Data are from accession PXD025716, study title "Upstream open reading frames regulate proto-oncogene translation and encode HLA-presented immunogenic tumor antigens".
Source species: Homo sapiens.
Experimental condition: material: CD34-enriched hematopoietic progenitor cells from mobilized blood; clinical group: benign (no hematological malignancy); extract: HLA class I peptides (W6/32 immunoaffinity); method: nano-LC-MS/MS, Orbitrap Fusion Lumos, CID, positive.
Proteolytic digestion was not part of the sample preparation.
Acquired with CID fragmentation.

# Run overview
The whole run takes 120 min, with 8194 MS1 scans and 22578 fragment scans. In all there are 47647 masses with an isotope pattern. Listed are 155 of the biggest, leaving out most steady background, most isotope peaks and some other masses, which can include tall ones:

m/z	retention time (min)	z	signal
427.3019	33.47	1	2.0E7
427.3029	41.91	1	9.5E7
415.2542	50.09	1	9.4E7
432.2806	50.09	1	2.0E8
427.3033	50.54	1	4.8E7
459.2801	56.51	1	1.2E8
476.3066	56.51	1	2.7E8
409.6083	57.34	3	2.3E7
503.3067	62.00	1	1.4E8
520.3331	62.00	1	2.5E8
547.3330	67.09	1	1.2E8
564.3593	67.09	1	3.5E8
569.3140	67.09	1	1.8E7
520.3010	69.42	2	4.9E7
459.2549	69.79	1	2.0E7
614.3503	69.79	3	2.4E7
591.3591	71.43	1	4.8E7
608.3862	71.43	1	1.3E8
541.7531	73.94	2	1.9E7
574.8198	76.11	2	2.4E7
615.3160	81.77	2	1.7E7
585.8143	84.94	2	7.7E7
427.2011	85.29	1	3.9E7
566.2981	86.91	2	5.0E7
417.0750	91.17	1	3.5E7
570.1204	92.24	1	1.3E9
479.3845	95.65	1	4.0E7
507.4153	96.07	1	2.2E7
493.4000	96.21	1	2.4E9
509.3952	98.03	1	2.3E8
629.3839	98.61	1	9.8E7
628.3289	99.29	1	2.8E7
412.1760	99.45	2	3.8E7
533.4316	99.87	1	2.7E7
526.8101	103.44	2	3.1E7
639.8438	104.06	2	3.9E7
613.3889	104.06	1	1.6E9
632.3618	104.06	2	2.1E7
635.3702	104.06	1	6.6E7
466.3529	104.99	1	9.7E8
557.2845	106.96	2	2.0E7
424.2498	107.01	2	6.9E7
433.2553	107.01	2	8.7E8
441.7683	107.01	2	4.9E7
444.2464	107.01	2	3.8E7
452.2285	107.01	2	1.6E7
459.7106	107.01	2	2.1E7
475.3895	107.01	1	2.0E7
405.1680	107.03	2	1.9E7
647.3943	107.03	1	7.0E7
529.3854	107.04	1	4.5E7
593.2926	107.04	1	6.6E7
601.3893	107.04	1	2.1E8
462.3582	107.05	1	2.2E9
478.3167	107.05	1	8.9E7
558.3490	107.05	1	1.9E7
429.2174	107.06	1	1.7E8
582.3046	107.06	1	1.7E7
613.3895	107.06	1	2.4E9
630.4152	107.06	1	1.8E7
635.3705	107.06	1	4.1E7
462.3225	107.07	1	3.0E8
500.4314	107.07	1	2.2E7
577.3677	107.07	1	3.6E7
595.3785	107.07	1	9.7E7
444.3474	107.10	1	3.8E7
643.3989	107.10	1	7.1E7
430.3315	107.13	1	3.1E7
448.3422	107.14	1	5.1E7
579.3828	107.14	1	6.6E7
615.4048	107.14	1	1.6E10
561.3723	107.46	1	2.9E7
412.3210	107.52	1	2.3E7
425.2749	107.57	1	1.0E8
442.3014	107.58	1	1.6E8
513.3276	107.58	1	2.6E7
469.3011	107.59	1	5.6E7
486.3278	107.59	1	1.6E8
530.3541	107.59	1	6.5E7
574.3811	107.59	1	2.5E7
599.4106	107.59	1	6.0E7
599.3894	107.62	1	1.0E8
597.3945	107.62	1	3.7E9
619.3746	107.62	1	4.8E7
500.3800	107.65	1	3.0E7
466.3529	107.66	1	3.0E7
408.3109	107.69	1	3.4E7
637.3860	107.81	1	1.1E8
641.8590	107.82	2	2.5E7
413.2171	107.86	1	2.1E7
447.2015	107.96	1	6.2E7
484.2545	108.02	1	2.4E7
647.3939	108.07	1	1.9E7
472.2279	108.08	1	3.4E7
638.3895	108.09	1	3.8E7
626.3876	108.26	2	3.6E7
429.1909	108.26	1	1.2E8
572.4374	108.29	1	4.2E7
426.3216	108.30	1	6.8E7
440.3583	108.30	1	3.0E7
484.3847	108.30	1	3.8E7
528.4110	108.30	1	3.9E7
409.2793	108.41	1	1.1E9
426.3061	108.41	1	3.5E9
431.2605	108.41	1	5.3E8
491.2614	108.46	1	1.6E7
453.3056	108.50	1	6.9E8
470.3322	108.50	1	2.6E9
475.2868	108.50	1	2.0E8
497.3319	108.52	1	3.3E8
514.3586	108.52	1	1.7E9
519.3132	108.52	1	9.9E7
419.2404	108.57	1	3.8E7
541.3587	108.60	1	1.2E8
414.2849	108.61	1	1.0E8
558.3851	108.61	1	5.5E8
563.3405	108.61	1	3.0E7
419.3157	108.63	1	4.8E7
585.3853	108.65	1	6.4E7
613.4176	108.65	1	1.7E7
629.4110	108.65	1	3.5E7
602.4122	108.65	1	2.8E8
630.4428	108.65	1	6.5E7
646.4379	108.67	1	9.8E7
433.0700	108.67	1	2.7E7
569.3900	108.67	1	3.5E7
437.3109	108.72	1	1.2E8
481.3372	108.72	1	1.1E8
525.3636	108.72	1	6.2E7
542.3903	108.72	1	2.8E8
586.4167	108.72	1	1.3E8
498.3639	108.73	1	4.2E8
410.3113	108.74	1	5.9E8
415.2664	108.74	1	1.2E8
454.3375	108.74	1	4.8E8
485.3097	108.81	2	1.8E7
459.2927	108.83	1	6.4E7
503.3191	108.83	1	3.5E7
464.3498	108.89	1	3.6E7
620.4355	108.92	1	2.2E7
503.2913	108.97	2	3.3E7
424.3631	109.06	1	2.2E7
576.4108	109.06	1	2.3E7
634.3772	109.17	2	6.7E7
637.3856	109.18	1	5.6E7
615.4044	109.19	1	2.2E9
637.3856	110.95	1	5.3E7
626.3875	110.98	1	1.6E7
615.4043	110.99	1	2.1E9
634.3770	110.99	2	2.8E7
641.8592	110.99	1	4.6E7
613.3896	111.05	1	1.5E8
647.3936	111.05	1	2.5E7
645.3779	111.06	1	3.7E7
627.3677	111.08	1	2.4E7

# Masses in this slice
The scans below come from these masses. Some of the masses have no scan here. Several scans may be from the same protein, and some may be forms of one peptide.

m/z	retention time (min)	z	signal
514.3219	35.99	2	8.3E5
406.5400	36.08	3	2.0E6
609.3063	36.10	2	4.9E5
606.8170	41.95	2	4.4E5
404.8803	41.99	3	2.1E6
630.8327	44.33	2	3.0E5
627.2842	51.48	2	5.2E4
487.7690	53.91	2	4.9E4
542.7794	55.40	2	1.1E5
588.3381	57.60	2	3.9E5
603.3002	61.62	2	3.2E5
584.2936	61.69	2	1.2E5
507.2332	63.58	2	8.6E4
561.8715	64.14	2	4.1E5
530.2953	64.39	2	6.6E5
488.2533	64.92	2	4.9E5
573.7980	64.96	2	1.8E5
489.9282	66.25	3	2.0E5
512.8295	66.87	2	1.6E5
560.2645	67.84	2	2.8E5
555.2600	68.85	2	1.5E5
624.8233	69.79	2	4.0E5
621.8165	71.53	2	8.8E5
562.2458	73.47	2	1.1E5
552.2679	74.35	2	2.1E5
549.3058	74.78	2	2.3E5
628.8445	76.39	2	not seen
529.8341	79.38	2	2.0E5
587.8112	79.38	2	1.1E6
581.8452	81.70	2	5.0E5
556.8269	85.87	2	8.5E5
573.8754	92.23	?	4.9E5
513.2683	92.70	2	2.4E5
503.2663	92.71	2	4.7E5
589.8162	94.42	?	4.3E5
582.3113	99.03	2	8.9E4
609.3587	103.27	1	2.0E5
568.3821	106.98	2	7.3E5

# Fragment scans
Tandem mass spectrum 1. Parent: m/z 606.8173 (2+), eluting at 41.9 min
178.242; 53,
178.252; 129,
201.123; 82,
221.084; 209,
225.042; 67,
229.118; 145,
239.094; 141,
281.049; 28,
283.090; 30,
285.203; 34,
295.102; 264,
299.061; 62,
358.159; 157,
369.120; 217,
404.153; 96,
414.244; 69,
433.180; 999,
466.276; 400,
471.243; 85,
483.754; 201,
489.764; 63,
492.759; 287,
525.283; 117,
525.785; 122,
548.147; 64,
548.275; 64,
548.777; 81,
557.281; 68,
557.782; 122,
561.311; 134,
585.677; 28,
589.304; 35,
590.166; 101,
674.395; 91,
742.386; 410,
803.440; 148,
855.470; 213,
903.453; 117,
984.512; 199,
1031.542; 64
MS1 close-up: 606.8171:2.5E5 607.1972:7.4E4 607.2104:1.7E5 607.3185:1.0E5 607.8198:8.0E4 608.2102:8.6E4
Possible sequences:
1. VEELFERKY: very high, 99%
Source protein: General transcription factor II-I (GTF2I, P78347)
Interpreted peaks: 201.12 [a2]; 229.12 [b2]; 285.20 [internal RK]; 358.16 [b3]; 414.24 [internal ERK]; 466.28 [y3]; 471.24 [b4]; 483.75 [y7-H2O 2+]; 492.76 [y7 2+]; 548.28 [y8-H2O 2+]; 548.78 [y8-H2O 2+ 13C]; 557.28 [y8 2+]; 561.31 [internal FERK]; 742.39 [y5]; 855.47 [y6]; 903.45 [b7]; 984.51 [y7]; 1031.54 [b8]

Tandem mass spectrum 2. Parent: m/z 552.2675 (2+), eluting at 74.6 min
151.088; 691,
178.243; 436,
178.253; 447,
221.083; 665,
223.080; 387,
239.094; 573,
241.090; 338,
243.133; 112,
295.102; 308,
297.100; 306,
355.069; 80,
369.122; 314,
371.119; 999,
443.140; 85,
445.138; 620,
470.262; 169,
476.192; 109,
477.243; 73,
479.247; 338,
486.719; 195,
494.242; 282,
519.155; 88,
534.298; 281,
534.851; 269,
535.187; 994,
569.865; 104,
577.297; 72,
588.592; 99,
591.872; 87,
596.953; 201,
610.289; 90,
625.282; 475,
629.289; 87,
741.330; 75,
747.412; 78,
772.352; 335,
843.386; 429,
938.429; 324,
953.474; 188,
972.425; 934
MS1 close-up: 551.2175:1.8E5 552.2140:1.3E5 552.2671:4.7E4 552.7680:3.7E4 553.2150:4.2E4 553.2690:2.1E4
Possible sequences:
1. KYAMMFAEL: very high, 99%
Source protein: E3 ubiquitin-protein ligase HUWE1 (HUWE1, Q7Z6Z7)
Interpreted peaks: 243.13 [y2-H2O]; 479.25 [y4]; 486.72 [b8 2+]; 494.24 [b4]; 610.29 [y5]; 625.28 [b5]; 741.33 [y6]; 772.35 [b6]; 843.39 [b7]; 972.43 [b8]

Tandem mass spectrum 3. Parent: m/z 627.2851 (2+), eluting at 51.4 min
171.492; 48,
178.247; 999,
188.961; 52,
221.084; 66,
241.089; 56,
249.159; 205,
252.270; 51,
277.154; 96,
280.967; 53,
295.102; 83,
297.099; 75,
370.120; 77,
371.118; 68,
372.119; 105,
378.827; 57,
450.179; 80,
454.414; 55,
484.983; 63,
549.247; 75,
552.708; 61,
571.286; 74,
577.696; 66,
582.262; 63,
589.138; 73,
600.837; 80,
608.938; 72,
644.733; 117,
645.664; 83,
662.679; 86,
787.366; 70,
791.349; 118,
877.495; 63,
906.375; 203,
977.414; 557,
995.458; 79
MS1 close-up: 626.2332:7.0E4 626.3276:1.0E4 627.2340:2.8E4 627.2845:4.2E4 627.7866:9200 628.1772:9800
Possible sequences:
1. IYADNQVM[Oxidation]HF: very high, 98%
Source protein: DNA polymerase epsilon catalytic subunit A (POLE, Q07864)
Interpreted peaks: 249.16 [a2]; 277.15 [b2]; 450.18 [y3]; 549.25 [y4]; 787.37 [b7-NH3]; 791.35 [y6]; 906.38 [y7]; 977.41 [y8]

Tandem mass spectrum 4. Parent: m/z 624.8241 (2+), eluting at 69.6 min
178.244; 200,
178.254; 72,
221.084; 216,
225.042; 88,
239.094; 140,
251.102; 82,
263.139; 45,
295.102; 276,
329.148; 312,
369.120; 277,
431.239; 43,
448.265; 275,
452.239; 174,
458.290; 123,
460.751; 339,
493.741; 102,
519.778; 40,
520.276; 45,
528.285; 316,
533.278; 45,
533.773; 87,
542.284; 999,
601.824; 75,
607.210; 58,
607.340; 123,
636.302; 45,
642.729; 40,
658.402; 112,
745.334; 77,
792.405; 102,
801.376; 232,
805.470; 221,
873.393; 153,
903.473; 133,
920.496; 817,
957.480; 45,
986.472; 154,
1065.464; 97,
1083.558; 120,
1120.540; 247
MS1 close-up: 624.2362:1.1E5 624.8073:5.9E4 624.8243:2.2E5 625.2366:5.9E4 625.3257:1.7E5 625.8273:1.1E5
Possible sequences:
1. KYRPLFDYF: very high, 99%
Source protein: Isoleucine--tRNA ligase, cytoplasmic (IARS1, P41252)
Interpreted peaks: 329.15 [y2]; 431.24 [b3-NH3]; 448.27 [b3]; 452.24 [b7-NH3 2+]; 460.75 [b7 2+]; 533.28 [b8-H2O 2+]; 533.77 [b8-NH3 2+]; 542.28 [b8 2+]; 636.30 [internal PLFDY]; 658.40 [b5]; 801.38 [y6]; 805.47 [b6]; 903.47 [b7-NH3]; 920.50 [b7]; 957.48 [y7]; 1083.56 [b8]; 1120.54 [y8]

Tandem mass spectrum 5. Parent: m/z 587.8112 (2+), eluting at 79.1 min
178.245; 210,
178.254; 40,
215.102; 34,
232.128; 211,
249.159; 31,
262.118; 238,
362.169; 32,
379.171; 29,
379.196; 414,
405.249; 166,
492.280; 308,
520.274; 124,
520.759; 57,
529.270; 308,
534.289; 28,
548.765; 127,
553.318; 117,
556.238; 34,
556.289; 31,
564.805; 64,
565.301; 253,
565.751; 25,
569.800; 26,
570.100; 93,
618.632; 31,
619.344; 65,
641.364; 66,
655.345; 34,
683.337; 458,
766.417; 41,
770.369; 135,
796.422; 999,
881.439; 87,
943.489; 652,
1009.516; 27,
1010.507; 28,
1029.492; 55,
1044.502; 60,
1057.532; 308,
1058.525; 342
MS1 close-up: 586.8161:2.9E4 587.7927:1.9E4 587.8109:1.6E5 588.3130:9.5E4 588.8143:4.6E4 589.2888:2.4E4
Possible sequences:
1. KYIDYIFNV: very high, 99%
Source protein: Probable E3 ubiquitin-protein ligase HERC6 (HERC6, Q8IVU3)
Interpreted peaks: 215.10 [y2-NH3]; 232.13 [y2]; 262.12 [internal FN]; 362.17 [y3-NH3]; 379.20 [y3]; 405.25 [b3]; 492.28 [y4]; 520.27 [b4]; 520.76 [b8-NH3 2+]; 529.27 [b8 2+]; 655.35 [y5]; 683.34 [b5]; 770.37 [y6]; 796.42 [b6]; 943.49 [b7]; 1029.49 [y8-NH3]; 1057.53 [b8]

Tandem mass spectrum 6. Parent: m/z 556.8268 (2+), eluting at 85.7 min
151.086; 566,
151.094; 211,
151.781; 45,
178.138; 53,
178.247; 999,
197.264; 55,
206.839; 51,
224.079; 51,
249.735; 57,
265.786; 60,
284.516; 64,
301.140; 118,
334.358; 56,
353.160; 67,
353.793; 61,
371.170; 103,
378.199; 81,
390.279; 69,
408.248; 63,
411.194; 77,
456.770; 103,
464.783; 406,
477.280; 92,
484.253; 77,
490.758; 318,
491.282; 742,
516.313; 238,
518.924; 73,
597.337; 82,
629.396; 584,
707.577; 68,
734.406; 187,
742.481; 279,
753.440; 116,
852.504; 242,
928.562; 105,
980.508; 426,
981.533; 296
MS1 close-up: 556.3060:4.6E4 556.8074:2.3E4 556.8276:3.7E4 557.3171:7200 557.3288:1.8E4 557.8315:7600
Possible sequences:
1. SPWLLRVEL: very high, 99%
Source protein: DNA-directed RNA polymerase II subunit RPB1 (POLR2A, P24928)
Interpreted peaks: 353.16 [b3-H2O]; 371.17 [b3]; 464.78 [y7 2+]; 484.25 [b4]; 491.28 [b8 2+]; 516.31 [y4]; 597.34 [b5]; 629.40 [y5]; 742.48 [y6]; 753.44 [b6]; 852.50 [b7]; 928.56 [y7]
Another precursor seems to contribute: TYLPQTYII, charge 2, m/z 556.30; its peaks: 378.20 [b3]; 408.25 [y3]; 734.41 [y6]; 980.51 [b8]

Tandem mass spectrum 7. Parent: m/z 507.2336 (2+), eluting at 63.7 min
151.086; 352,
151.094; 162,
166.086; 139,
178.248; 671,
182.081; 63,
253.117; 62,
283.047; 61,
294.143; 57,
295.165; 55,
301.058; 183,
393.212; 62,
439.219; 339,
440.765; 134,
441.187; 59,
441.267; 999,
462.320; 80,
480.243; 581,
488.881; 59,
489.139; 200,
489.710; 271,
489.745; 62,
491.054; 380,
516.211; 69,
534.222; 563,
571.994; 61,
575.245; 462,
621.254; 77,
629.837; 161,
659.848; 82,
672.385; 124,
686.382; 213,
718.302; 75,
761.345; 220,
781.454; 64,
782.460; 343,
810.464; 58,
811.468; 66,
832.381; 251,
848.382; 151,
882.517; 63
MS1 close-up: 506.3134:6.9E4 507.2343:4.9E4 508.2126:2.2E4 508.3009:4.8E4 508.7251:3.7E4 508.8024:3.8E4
Possible sequences:
1. AEM[Oxidation]SVSVQF: very high, 99%
Source protein: Lysine-specific demethylase 2B (KDM2B, Q8NHM5)
Interpreted peaks: 166.09 [y1]; 294.14 [y2]; 393.21 [y3]; 480.24 [y4]; 516.21 [b5-H2O]; 534.22 [b5]; 621.25 [b6]; 848.38 [b8]

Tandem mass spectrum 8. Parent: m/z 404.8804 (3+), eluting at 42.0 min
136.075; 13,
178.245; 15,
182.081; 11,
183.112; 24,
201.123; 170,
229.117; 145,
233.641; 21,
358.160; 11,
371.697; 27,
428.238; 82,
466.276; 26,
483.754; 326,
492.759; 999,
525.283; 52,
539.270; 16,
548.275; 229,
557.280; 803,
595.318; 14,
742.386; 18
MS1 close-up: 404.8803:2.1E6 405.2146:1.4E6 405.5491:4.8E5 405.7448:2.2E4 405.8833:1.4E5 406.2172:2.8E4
The same neutral mass as scan 1, at another charge and at about the same time. Recurring here: that scan's b2, b3, y3, y5, y7 2+ and y8 2+.
Possible sequences:
1. VEELFERKY: very high, 99%
Source protein: General transcription factor II-I (GTF2I, P78347)
Interpreted peaks: 136.08 [imm Y]; 182.08 [y1]; 201.12 [a2]; 229.12 [b2]; 233.64 [y3 2+]; 358.16 [b3]; 371.70 [y5 2+]; 428.24 [y6 2+]; 466.28 [y3]; 483.75 [y7-H2O 2+]; 492.76 [y7 2+]; 548.28 [y8-H2O 2+]; 557.28 [y8 2+]; 595.32 [y4]; 742.39 [y5]

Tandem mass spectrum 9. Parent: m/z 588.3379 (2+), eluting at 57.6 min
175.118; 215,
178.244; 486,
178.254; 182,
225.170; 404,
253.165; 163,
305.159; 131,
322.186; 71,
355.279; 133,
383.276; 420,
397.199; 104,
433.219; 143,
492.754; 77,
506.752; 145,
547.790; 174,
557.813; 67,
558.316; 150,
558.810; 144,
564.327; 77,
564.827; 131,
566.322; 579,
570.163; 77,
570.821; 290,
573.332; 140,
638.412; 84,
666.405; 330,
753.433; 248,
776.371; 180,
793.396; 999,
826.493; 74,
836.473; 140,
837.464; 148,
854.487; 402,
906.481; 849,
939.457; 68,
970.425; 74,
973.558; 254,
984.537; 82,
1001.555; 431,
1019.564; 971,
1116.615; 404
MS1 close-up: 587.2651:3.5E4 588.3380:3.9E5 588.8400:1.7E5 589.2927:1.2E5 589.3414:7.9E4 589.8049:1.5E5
Possible sequences:
1. RILPWSTFR: very high, 99%
Source protein: DNA-directed RNA polymerase II subunit RPB1 (POLR2A, P24928)
Interpreted peaks: 175.12 [y1]; 253.17 [b2-NH3]; 305.16 [y2-NH3]; 322.19 [y2]; 355.28 [a3]; 383.28 [b3]; 397.20 [y6 2+]; 638.41 [a5]; 666.41 [b5]; 753.43 [b6]; 776.37 [y6-NH3]; 793.40 [y6]; 826.49 [a7]; 836.47 [b7-H2O]; 837.46 [b7-NH3]; 854.49 [b7]; 906.48 [y7]; 973.56 [a8]; 1001.56 [b8]; 1019.56 [y8]

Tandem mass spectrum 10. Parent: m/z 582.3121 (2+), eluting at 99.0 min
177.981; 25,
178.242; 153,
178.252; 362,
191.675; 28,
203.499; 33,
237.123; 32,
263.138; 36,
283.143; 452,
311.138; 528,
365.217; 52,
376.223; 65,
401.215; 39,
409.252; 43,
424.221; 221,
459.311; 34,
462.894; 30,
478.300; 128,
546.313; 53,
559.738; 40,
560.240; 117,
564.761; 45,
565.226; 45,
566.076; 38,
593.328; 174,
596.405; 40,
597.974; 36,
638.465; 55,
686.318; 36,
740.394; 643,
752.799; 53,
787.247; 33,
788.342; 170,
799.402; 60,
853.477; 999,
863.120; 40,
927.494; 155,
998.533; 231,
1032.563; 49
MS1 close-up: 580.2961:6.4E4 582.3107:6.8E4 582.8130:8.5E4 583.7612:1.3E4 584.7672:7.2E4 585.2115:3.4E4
Possible sequences:
1. FYLFDLKAF: very high, 99%
Source protein: Pre-mRNA-processing-splicing factor 8 (PRPF8, Q6P2Q9)
Interpreted peaks: 237.12 [y2]; 283.14 [a2]; 311.14 [b2]; 365.22 [y3]; 424.22 [b3]; 478.30 [y4]; 593.33 [y5]; 686.32 [b5]; 740.39 [y6]; 799.40 [b6]; 853.48 [y7]; 927.49 [b7]; 998.53 [b8]

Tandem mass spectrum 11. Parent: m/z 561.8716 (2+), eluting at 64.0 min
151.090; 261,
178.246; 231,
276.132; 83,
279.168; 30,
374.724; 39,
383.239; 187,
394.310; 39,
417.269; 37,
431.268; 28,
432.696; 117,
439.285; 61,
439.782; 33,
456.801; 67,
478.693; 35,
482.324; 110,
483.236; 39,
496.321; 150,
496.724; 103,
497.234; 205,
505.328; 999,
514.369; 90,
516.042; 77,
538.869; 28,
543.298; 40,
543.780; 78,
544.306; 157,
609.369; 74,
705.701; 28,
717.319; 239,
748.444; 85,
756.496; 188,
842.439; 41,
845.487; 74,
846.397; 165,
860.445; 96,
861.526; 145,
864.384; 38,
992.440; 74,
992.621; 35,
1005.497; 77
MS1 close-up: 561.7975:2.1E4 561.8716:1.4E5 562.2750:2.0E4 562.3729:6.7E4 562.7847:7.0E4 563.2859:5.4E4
Possible sequences:
1. IPRLERILL: very high, 99%
Source protein: General transcription factor II-I (GTF2I, P78347)
Interpreted peaks: 374.72 [b6-NH3 2+]; 383.24 [b6 2+]; 431.27 [b7-NH3 2+]; 439.78 [b7 2+]; 456.80 [y7 2+]; 496.32 [b8 2+]; 505.33 [y8 2+]; 514.37 [y4]; 609.37 [b5]; 748.44 [b6-NH3]; 756.50 [y6]; 861.53 [b7-NH3]; 992.62 [y8-NH3]

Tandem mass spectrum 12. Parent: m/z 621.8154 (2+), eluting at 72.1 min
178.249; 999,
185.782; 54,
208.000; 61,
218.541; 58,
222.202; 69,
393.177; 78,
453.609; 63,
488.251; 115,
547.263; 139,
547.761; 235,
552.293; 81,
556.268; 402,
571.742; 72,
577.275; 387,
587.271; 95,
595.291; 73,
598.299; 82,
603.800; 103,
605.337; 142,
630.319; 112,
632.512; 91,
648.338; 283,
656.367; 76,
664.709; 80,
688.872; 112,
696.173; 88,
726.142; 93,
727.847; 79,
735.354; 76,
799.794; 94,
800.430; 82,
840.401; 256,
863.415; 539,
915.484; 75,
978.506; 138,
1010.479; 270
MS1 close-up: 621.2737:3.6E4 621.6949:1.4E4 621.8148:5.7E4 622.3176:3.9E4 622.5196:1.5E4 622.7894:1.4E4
Possible sequences:
1. TYQRWQFTL: very high, 99%
Source protein: Pre-mRNA-processing-splicing factor 8 (PRPF8, Q6P2Q9)
Interpreted peaks: 393.18 [b3]; 547.26 [b8-H2O 2+]; 547.76 [b8-NH3 2+]; 556.27 [b8 2+]; 735.35 [b5]; 863.42 [b6]; 978.51 [y7]; 1010.48 [b7]

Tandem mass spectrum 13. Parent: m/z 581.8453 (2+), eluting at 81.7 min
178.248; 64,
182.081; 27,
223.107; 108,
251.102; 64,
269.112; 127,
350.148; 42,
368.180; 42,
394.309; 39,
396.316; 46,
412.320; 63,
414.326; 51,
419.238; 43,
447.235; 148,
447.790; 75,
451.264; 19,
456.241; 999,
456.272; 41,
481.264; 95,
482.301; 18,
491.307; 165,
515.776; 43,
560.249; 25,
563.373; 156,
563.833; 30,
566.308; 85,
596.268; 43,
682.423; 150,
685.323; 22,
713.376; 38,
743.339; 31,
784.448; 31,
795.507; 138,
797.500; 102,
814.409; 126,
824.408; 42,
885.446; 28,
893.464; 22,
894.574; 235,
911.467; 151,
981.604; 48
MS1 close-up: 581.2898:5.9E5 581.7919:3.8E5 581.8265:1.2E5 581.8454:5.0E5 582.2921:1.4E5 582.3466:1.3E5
Possible sequences:
1. REILGIIVSY: high, 90%
Source protein: Beta-arrestin-1 (ARRB1, P49407)
Interpreted peaks: 182.08 [y1]; 251.10 [y2-H2O]; 269.11 [y2]; 368.18 [y3]; 447.79 [b8 2+]; 481.26 [y4]; 482.30 [b9-H2O 2+]; 491.31 [b9 2+]; 682.42 [b6]; 795.51 [b7]; 894.57 [b8]; 981.60 [b9]
Another precursor seems to contribute: SYPTFFPRF, charge 2, m/z 581.29; its peaks: 419.24 [y3]; 566.31 [y4]; 596.27 [b5]; 713.38 [y5]; 743.34 [b6]

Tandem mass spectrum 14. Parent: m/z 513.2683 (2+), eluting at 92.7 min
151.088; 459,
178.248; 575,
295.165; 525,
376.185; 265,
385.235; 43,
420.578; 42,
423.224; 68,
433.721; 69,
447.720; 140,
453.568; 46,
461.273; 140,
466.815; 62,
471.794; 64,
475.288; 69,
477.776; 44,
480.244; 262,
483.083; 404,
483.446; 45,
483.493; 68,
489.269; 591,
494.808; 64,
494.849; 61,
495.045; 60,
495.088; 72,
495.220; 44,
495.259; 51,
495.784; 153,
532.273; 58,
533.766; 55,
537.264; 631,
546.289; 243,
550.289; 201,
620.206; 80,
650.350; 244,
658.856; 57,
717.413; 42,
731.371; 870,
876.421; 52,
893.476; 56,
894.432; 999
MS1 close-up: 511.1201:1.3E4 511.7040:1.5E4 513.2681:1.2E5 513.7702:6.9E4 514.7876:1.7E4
Possible sequences:
1. LFDLGGQYL: very high, 99%
Source protein: Poly(U)-binding-splicing factor PUF60 (PUF60, Q9UHX1)
Interpreted peaks: 295.17 [y2]; 376.19 [b3]; 423.22 [y3]; 461.27 [a4]; 480.24 [y4]; 489.27 [b4]; 537.26 [y5]; 546.29 [b5]; 650.35 [y6]; 731.37 [b7]; 876.42 [b8-H2O]; 894.43 [b8]

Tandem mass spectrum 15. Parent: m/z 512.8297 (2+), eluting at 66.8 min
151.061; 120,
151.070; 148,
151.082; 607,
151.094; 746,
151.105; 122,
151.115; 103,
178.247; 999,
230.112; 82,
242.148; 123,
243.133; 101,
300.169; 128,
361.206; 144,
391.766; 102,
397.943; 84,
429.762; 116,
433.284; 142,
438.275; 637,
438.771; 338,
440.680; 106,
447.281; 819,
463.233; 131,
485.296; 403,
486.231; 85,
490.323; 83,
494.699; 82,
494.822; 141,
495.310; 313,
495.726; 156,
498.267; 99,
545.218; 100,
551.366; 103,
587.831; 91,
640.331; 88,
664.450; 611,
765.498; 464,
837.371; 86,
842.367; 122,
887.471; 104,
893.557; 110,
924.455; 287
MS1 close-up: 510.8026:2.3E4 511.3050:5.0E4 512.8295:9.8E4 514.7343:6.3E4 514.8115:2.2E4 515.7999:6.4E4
Possible sequences:
1. LPRALLTQL: very high, 99%
Source protein: Mitogen-activated protein kinase kinase kinase kinase 2 (MAP4K2, Q12851)
Interpreted peaks: 242.15 [y2-H2O]; 243.13 [y2-NH3]; 361.21 [y3]; 438.77 [b8-NH3 2+]; 447.28 [b8 2+]; 551.37 [b5]; 664.45 [b6]; 765.50 [b7]; 893.56 [b8]

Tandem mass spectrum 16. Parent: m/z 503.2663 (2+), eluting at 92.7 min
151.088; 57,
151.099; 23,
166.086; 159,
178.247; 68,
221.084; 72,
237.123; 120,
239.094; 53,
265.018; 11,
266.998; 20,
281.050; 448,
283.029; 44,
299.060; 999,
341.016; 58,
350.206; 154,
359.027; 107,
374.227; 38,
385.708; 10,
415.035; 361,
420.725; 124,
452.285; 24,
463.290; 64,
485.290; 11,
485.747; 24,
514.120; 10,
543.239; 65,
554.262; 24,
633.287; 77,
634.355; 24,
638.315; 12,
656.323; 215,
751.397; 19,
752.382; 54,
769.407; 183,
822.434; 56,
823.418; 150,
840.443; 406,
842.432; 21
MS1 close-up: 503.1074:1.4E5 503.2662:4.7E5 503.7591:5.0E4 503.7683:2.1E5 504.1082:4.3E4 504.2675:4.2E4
Possible sequences:
1. EEIGNILAF: high, 90%
2. GGAEDLLLAF: very low, 10%
Source protein: Vesicle-trafficking protein SEC22c (SEC22C, Q9BRL7)
Interpreted peaks (top candidate): 166.09 [y1]; 237.12 [y2]; 350.21 [y3]; 463.29 [y4]; 543.24 [b5]; 634.36 [y6]; 638.32 [b6-H2O]; 656.32 [b6]; 751.40 [b7-H2O]; 752.38 [b7-NH3]; 769.41 [b7]; 822.43 [b8-H2O]; 823.42 [b8-NH3]; 840.44 [b8]

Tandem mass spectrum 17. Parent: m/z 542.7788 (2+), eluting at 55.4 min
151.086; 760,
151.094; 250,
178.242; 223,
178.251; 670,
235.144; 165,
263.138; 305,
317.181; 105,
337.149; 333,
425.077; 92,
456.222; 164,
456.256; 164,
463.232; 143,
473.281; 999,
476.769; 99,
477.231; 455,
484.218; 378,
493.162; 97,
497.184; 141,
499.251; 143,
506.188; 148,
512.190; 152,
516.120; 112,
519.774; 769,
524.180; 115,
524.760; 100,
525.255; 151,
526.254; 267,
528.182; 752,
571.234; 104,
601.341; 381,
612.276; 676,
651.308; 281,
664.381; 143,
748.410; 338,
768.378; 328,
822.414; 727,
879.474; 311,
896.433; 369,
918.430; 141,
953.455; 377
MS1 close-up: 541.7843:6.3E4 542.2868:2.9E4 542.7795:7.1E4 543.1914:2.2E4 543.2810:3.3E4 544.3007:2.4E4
Possible sequences:
1. [Gln->pyro-Glu]-QPQFQRQGL: very high, 99%
Source protein: Mediator of RNA polymerase II transcription subunit 12 (MED12, Q93074)
Interpreted peaks: 317.18 [y3]; 337.15 [b3]; 456.22 [a4]; 456.26 [y4-NH3]; 473.28 [y4]; 477.23 [b8 2+]; 484.22 [b4]; 601.34 [y5]; 612.28 [b5]; 748.41 [y6]; 768.38 [b6]; 896.43 [b7]; 953.46 [b8]

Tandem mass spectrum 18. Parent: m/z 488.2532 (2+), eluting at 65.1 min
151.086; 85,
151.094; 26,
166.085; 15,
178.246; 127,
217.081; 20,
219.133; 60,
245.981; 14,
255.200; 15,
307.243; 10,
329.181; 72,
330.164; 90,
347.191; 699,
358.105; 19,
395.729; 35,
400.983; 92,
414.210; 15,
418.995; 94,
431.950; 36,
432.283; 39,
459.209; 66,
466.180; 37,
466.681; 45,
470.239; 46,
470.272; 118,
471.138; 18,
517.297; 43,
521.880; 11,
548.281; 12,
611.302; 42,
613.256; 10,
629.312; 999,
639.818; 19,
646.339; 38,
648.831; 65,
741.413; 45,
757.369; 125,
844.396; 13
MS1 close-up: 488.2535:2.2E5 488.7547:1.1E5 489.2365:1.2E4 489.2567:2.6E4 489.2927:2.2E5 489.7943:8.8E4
Possible sequences:
1. SEIEGIQSL: very high, 99%
Source protein: Rho guanine nucleotide exchange factor 18 (ARHGEF18, Q6ZSZ5)
Interpreted peaks: 217.08 [b2]; 219.13 [y2]; 329.18 [y3-H2O]; 330.16 [b3]; 347.19 [y3]; 459.21 [b4]; 517.30 [y5]; 611.30 [b6-H2O]; 629.31 [b6]; 646.34 [y6]; 741.41 [y7-H2O]; 757.37 [b7]; 844.40 [b8]

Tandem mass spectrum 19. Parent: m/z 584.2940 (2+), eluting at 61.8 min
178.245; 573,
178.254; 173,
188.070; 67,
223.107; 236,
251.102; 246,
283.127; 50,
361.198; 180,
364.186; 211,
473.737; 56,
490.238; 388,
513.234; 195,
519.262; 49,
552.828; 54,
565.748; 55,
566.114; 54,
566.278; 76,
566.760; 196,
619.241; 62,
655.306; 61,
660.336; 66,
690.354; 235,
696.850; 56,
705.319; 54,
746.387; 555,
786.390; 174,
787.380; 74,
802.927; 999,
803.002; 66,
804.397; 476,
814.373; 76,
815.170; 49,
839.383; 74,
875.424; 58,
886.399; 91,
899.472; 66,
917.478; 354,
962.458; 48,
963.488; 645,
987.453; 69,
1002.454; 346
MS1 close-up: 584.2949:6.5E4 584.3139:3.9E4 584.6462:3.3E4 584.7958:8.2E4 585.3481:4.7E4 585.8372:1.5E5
Possible sequences:
1. SYLNTVERW: very high, 99%
Source protein: Kelch-like protein 5 (KLHL5, Q96PQ7) (or a close relative)
Interpreted peaks: 223.11 [a2]; 251.10 [b2]; 361.20 [y2]; 364.19 [b3]; 473.74 [b8-NH3 2+]; 490.24 [y3]; 660.34 [b6-H2O]; 690.35 [y5]; 786.39 [y6-H2O]; 787.38 [y6-NH3]; 804.40 [y6]; 899.47 [y7-H2O]; 917.48 [y7]; 963.49 [b8]

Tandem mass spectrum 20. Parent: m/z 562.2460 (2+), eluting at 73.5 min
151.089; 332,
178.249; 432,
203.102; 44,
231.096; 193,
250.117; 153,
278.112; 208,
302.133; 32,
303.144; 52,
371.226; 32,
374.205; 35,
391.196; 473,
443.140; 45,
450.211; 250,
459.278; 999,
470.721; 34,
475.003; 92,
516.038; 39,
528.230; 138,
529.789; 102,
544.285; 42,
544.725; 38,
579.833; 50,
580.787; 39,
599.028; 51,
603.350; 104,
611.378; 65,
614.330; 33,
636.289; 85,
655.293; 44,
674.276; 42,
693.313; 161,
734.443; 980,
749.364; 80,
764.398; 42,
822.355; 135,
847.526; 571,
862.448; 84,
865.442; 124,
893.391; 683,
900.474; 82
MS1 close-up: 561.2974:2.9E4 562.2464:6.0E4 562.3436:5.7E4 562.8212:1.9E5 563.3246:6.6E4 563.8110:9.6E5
Possible sequences:
1. TEAEGWHFF: very high, 99%
Source protein: Thialysine N-epsilon-acetyltransferase (SAT2, Q96F10)
Interpreted peaks: 203.10 [a2]; 231.10 [b2]; 302.13 [b3]; 450.21 [y3]; 528.23 [internal GWHF]; 636.29 [y4]; 674.28 [b6]; 693.31 [y5]; 822.36 [y6]; 893.39 [y7]
Another precursor seems to contribute: NYIPYLTKL, charge 2, m/z 562.82; its peaks: 278.11 [b2]; 391.20 [b3]; 734.44 [y6]; 764.40 [b6]; 847.53 [y7]; 865.44 [b7]

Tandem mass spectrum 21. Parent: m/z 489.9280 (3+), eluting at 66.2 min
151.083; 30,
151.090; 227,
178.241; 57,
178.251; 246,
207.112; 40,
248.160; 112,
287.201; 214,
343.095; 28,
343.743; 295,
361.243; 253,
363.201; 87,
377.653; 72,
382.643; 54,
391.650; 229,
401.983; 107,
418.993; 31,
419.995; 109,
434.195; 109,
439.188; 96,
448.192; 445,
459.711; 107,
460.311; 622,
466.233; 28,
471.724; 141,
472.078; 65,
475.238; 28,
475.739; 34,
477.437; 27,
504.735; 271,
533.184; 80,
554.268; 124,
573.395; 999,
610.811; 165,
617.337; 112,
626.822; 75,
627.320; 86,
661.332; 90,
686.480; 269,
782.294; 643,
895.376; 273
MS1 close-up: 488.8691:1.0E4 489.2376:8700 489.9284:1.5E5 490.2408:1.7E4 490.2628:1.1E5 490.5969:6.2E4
Possible sequences: unknown

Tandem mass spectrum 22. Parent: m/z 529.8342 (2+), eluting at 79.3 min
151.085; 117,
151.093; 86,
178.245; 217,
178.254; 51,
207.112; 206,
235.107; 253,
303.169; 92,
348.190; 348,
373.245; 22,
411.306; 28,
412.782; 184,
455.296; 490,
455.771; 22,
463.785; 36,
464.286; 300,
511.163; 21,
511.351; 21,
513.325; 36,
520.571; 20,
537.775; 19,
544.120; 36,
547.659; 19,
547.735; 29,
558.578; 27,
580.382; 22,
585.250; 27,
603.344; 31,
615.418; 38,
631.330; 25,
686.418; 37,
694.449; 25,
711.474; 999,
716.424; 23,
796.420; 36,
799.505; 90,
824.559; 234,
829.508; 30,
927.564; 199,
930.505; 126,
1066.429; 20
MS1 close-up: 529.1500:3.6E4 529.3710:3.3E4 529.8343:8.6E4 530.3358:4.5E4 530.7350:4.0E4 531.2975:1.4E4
Possible sequences:
1. AYLPKILQI: moderate, 80%
2. AYIPKLLQL: very low, 20%
Source protein: Small subunit processome component 20 homolog (UTP20, O75691) (or a close relative)
Interpreted peaks (top candidate): 207.11 [a2]; 235.11 [b2]; 348.19 [b3]; 373.25 [y3]; 412.78 [y7 2+]; 455.77 [b8-NH3 2+]; 464.29 [b8 2+]; 580.38 [internal PKILQ]; 686.42 [b6]; 694.45 [y6-NH3]; 711.47 [y6]; 799.51 [b7]; 824.56 [y7]; 927.56 [b8]

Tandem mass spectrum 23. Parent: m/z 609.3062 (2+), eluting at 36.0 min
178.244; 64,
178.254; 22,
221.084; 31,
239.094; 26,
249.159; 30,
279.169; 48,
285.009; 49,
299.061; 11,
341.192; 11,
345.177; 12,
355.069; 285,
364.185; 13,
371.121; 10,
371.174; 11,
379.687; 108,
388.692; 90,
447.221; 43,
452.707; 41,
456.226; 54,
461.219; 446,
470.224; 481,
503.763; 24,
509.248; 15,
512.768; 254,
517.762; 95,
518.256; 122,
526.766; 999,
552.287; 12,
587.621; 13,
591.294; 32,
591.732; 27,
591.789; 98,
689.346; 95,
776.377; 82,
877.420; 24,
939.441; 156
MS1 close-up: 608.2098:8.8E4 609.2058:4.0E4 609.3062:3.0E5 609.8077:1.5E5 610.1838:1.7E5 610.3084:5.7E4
Possible sequences:
1. SPRPNHSYIF: very high, 99%
Source protein: Protein FAM117A (FAM117A, Q9C073)
Interpreted peaks: 279.17 [y2]; 341.19 [b3]; 345.18 [b6 2+]; 364.19 [internal SYI]; 379.69 [b7-H2O 2+]; 388.69 [b7 2+]; 461.22 [b8-H2O 2+]; 470.22 [b8 2+]; 517.76 [b9-H2O 2+]; 518.26 [b9-NH3 2+]; 526.77 [b9 2+]; 552.29 [b5]; 689.35 [b6]; 776.38 [b7]; 877.42 [y7]; 939.44 [b8]

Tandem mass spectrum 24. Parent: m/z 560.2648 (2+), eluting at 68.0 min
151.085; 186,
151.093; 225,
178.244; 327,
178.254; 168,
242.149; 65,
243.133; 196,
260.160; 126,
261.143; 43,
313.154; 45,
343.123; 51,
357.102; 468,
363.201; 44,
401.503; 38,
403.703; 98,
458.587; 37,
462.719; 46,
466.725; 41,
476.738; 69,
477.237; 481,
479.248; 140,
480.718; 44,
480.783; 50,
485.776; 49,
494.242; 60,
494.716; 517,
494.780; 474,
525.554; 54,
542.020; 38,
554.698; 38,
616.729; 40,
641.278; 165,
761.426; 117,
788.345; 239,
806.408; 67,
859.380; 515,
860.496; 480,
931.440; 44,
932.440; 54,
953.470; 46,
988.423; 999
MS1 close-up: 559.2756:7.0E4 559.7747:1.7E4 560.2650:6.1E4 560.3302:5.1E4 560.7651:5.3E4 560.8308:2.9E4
Against scan 2, this peptide measures about 15.99 Da heavier. Recurring here: scan 2's b4 and y4. Shifted by that mass, divided by the ion's charge: scan 2's b5 to 641.28, b6 to 788.35, b7 to 859.38, b8 to 988.42, b8 2+ to 494.72.
Possible sequences:
1. KYAMM[Oxidation]FAEL: high, 95%
Source protein: E3 ubiquitin-protein ligase HUWE1 (HUWE1, Q7Z6Z7)
Interpreted peaks: 243.13 [y2-H2O]; 261.14 [y2]; 363.20 [b3]; 479.25 [y4]; 494.24 [b4]; 494.72 [b8 2+]; 641.28 [b5]; 788.35 [b6]; 859.38 [b7]; 988.42 [b8]

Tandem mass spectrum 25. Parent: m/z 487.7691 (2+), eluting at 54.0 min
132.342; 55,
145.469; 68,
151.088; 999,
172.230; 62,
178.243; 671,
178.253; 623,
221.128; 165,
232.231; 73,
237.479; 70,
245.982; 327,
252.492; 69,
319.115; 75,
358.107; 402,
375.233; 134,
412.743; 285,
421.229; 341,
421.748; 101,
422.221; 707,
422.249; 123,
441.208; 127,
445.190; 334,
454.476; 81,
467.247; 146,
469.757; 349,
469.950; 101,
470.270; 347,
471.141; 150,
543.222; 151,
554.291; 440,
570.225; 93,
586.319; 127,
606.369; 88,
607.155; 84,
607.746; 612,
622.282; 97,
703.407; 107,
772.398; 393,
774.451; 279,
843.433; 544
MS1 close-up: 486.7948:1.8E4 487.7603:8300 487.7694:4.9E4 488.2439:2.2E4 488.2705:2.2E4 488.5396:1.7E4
Possible sequences:
1. AEAKSVWAL: very high, 99%
Source protein: Divergent protein kinase domain 1B (DIPK1B, Q5VUD6)
Interpreted peaks: 422.22 [b8 2+]; 586.32 [b6]; 703.41 [y6]; 772.40 [b7]; 774.45 [y7]; 843.43 [b8]

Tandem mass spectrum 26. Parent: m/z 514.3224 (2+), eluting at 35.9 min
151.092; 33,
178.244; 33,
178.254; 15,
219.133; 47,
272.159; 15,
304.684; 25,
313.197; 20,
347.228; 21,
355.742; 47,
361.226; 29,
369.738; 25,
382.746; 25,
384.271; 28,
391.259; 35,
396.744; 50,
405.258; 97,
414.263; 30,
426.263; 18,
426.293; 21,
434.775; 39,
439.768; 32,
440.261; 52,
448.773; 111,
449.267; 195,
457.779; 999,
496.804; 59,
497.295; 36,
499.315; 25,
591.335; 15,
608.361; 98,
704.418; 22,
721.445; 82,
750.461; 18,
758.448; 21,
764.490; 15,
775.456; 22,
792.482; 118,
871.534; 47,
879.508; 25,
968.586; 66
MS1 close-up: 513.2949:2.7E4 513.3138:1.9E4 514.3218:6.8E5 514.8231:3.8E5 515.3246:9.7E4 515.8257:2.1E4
Possible sequences: unknown

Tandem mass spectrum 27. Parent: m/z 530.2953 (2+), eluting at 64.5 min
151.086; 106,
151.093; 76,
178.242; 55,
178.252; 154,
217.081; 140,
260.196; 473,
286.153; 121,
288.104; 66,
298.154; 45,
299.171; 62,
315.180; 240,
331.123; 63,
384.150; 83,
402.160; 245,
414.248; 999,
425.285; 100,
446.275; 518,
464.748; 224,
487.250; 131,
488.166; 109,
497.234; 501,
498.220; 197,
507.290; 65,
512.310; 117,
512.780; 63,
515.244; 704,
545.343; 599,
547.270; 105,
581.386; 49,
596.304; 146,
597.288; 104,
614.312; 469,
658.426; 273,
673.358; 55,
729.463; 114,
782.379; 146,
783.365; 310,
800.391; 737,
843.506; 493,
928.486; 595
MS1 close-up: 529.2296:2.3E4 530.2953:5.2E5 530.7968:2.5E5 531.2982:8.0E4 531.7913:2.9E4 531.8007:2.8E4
Possible sequences:
1. SENAIVWKI: very high, 99%
Source protein: AP-2 complex subunit mu (AP2M1, Q96CW1)
Interpreted peaks: 217.08 [b2]; 260.20 [y2]; 286.15 [internal VW]; 299.17 [internal NAI]; 315.18 [internal WK]; 331.12 [b3]; 384.15 [b4-H2O]; 402.16 [b4]; 414.25 [internal VWK]; 446.28 [y3]; 464.75 [b8 2+]; 487.25 [a5]; 497.23 [b5-H2O]; 498.22 [b5-NH3]; 515.24 [b5]; 545.34 [y4]; 596.30 [b6-H2O]; 597.29 [b6-NH3]; 614.31 [b6]; 658.43 [y5]; 729.46 [y6]; 782.38 [b7-H2O]; 783.37 [b7-NH3]; 800.39 [b7]; 843.51 [y7]; 928.49 [b8]

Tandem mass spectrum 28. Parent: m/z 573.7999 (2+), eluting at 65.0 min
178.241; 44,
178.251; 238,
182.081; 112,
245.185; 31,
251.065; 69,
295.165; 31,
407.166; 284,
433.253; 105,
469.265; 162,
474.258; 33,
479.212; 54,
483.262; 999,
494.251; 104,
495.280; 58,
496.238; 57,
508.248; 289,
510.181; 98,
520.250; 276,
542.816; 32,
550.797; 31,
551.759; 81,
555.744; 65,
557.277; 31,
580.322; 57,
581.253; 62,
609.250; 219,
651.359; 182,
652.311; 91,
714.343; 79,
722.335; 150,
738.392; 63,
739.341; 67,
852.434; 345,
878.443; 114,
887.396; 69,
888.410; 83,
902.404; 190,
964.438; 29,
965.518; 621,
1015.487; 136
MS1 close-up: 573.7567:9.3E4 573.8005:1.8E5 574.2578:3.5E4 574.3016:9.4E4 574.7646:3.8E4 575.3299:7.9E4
Possible sequences:
1. RYIFASNLY: very high, 99%
Source protein: Deoxycytidine kinase (DCK, P27707)
Interpreted peaks: 182.08 [y1]; 295.17 [y2]; 433.25 [b3]; 474.26 [b8-H2O 2+]; 479.21 [y4-NH3]; 483.26 [b8 2+]; 496.24 [y4]; 580.32 [b4]; 651.36 [b5]; 714.34 [y6]; 738.39 [b6]; 852.43 [b7]; 965.52 [b8]

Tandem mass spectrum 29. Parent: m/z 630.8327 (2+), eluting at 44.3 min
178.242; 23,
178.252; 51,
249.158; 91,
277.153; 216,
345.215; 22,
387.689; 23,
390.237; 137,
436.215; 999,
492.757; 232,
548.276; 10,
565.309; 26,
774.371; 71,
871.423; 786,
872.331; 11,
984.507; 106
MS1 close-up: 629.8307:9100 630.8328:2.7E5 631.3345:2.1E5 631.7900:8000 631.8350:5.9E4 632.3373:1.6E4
Possible sequences:
1. IYLPPEASSQR: high, 90%
Source protein: Mis18-binding protein 1 (MIS18BP1, Q6P0N0)
Interpreted peaks: 249.16 [a2]; 277.15 [b2]; 387.69 [y7 2+]; 390.24 [b3]; 436.22 [y8 2+]; 492.76 [y9 2+]; 548.28 [y5]; 774.37 [y7]; 871.42 [y8]; 984.51 [y9]

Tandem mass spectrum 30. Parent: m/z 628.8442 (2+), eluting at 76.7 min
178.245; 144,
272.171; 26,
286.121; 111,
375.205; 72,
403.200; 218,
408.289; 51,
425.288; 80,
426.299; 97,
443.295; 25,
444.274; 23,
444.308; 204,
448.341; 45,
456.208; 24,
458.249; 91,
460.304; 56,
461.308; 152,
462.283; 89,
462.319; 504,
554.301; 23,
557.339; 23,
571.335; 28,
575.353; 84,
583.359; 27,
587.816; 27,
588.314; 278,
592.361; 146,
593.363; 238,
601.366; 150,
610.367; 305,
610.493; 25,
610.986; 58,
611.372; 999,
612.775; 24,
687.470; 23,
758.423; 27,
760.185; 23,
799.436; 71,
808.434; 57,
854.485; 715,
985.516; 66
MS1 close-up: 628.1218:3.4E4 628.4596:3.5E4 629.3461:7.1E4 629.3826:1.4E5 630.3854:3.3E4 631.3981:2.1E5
Possible sequences:
1. ATMVPSVLWPR: high, 90%
Source protein: Intercellular adhesion molecule 3 (ICAM3, P32942)
Interpreted peaks: 272.17 [y2]; 286.12 [b3-H2O]; 375.21 [a4]; 403.20 [b4]; 458.25 [y3]; 571.34 [y4]; 799.44 [b8]; 854.49 [y7]; 985.52 [b9]

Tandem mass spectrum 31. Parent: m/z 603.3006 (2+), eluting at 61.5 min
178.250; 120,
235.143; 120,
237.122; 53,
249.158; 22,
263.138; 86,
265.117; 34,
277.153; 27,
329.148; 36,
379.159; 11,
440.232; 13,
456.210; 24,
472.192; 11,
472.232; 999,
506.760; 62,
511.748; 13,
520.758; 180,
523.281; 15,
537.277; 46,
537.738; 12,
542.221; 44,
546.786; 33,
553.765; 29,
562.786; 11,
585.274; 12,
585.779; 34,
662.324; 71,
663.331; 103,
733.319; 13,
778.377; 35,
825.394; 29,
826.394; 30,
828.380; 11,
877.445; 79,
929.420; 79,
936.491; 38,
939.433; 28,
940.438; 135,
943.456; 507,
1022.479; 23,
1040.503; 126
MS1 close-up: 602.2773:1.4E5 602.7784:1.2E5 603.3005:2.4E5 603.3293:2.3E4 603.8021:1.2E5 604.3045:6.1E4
Possible sequences:
1. VYPLM[Oxidation]KEYF: very high, 99%
Source protein: Tuftelin-interacting protein 11 (TFIP11, Q9UBB9)
Interpreted peaks: 235.14 [a2]; 263.14 [b2]; 329.15 [y2]; 440.23 [y7-CH4SO 2+]; 472.23 [y7 2+]; 511.75 [b8-H2O 2+]; 520.76 [b8 2+]; 553.77 [y8 2+]; 733.32 [y5]; 778.38 [internal PLM[Oxidation]KEY]; 877.45 [b7]; 943.46 [y7]; 1040.50 [b8]
Another precursor seems to contribute: TYNYPVHYF, charge 2, m/z 602.28; its peaks: 265.12 [b2]; 379.16 [b3]; 542.22 [b4]; 662.32 [y5]; 825.39 [y6]; 939.43 [y7]

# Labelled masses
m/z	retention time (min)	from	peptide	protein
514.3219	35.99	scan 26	unlabelled	-
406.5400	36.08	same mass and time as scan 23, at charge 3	SPRPNHSYIF	FAM117A
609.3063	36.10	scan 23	SPRPNHSYIF	FAM117A
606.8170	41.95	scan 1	VEELFERKY	GTF2I
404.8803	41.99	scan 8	VEELFERKY	GTF2I
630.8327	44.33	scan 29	IYLPPEASSQR	MIS18BP1
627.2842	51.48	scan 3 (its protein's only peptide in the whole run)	IYADNQVM[Oxidation]HF	POLE (rests on one peptide)
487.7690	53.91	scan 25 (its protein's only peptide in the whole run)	AEAKSVWAL	DIPK1B (rests on one peptide)
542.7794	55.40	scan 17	[Gln->pyro-Glu]-QPQFQRQGL	MED12
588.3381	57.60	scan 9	RILPWSTFR	POLR2A
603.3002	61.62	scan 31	VYPLM[Oxidation]KEYF	TFIP11
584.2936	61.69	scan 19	SYLNTVERW	KLHL5 (or a close relative)
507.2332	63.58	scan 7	AEM[Oxidation]SVSVQF	KDM2B
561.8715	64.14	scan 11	IPRLERILL	GTF2I
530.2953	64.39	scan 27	SENAIVWKI	AP2M1
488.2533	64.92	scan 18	SEIEGIQSL	ARHGEF18
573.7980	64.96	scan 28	RYIFASNLY	DCK
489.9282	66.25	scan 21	unlabelled	-
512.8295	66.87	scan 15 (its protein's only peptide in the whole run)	LPRALLTQL	MAP4K2 (rests on one peptide)
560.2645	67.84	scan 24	KYAMM[Oxidation]FAEL	HUWE1
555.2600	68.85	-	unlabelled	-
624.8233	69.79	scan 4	KYRPLFDYF	IARS1
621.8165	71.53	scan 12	TYQRWQFTL	PRPF8
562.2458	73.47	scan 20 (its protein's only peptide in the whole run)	TEAEGWHFF	SAT2 (rests on one peptide)
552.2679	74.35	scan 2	KYAMMFAEL	HUWE1
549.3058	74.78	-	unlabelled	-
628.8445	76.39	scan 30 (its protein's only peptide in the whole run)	ATMVPSVLWPR	ICAM3 (rests on one peptide)
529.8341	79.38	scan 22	AYLPKILQI (I or L uncertain)	UTP20 (or a close relative)
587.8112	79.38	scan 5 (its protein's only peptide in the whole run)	KYIDYIFNV	HERC6 (rests on one peptide)
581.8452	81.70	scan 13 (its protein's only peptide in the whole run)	REILGIIVSY	ARRB1 (rests on one peptide)
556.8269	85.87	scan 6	SPWLLRVEL	POLR2A
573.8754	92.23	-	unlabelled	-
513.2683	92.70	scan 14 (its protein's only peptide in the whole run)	LFDLGGQYL	PUF60 (rests on one peptide)
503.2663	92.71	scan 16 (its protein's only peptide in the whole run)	EEIGNILAF	SEC22C (rests on one peptide)
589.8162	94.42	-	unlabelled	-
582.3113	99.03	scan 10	FYLFDLKAF	PRPF8
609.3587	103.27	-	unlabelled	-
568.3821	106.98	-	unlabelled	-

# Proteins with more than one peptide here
- Scans 1, 8 and 11: 2 peptides of General transcription factor II-I (GTF2I, P78347). These scans cover residues 365-373 and 416-424 of its 998 residues.
- Scans 6 and 9: 2 peptides of DNA-directed RNA polymerase II subunit RPB1 (POLR2A, P24928). These scans cover residues 475-483 and 1208-1216 of its 1970 residues.
- Scans 10 and 12: 2 peptides of Pre-mRNA-processing-splicing factor 8 (PRPF8, Q6P2Q9). These scans cover residues 224-232 and 255-263 of its 2335 residues.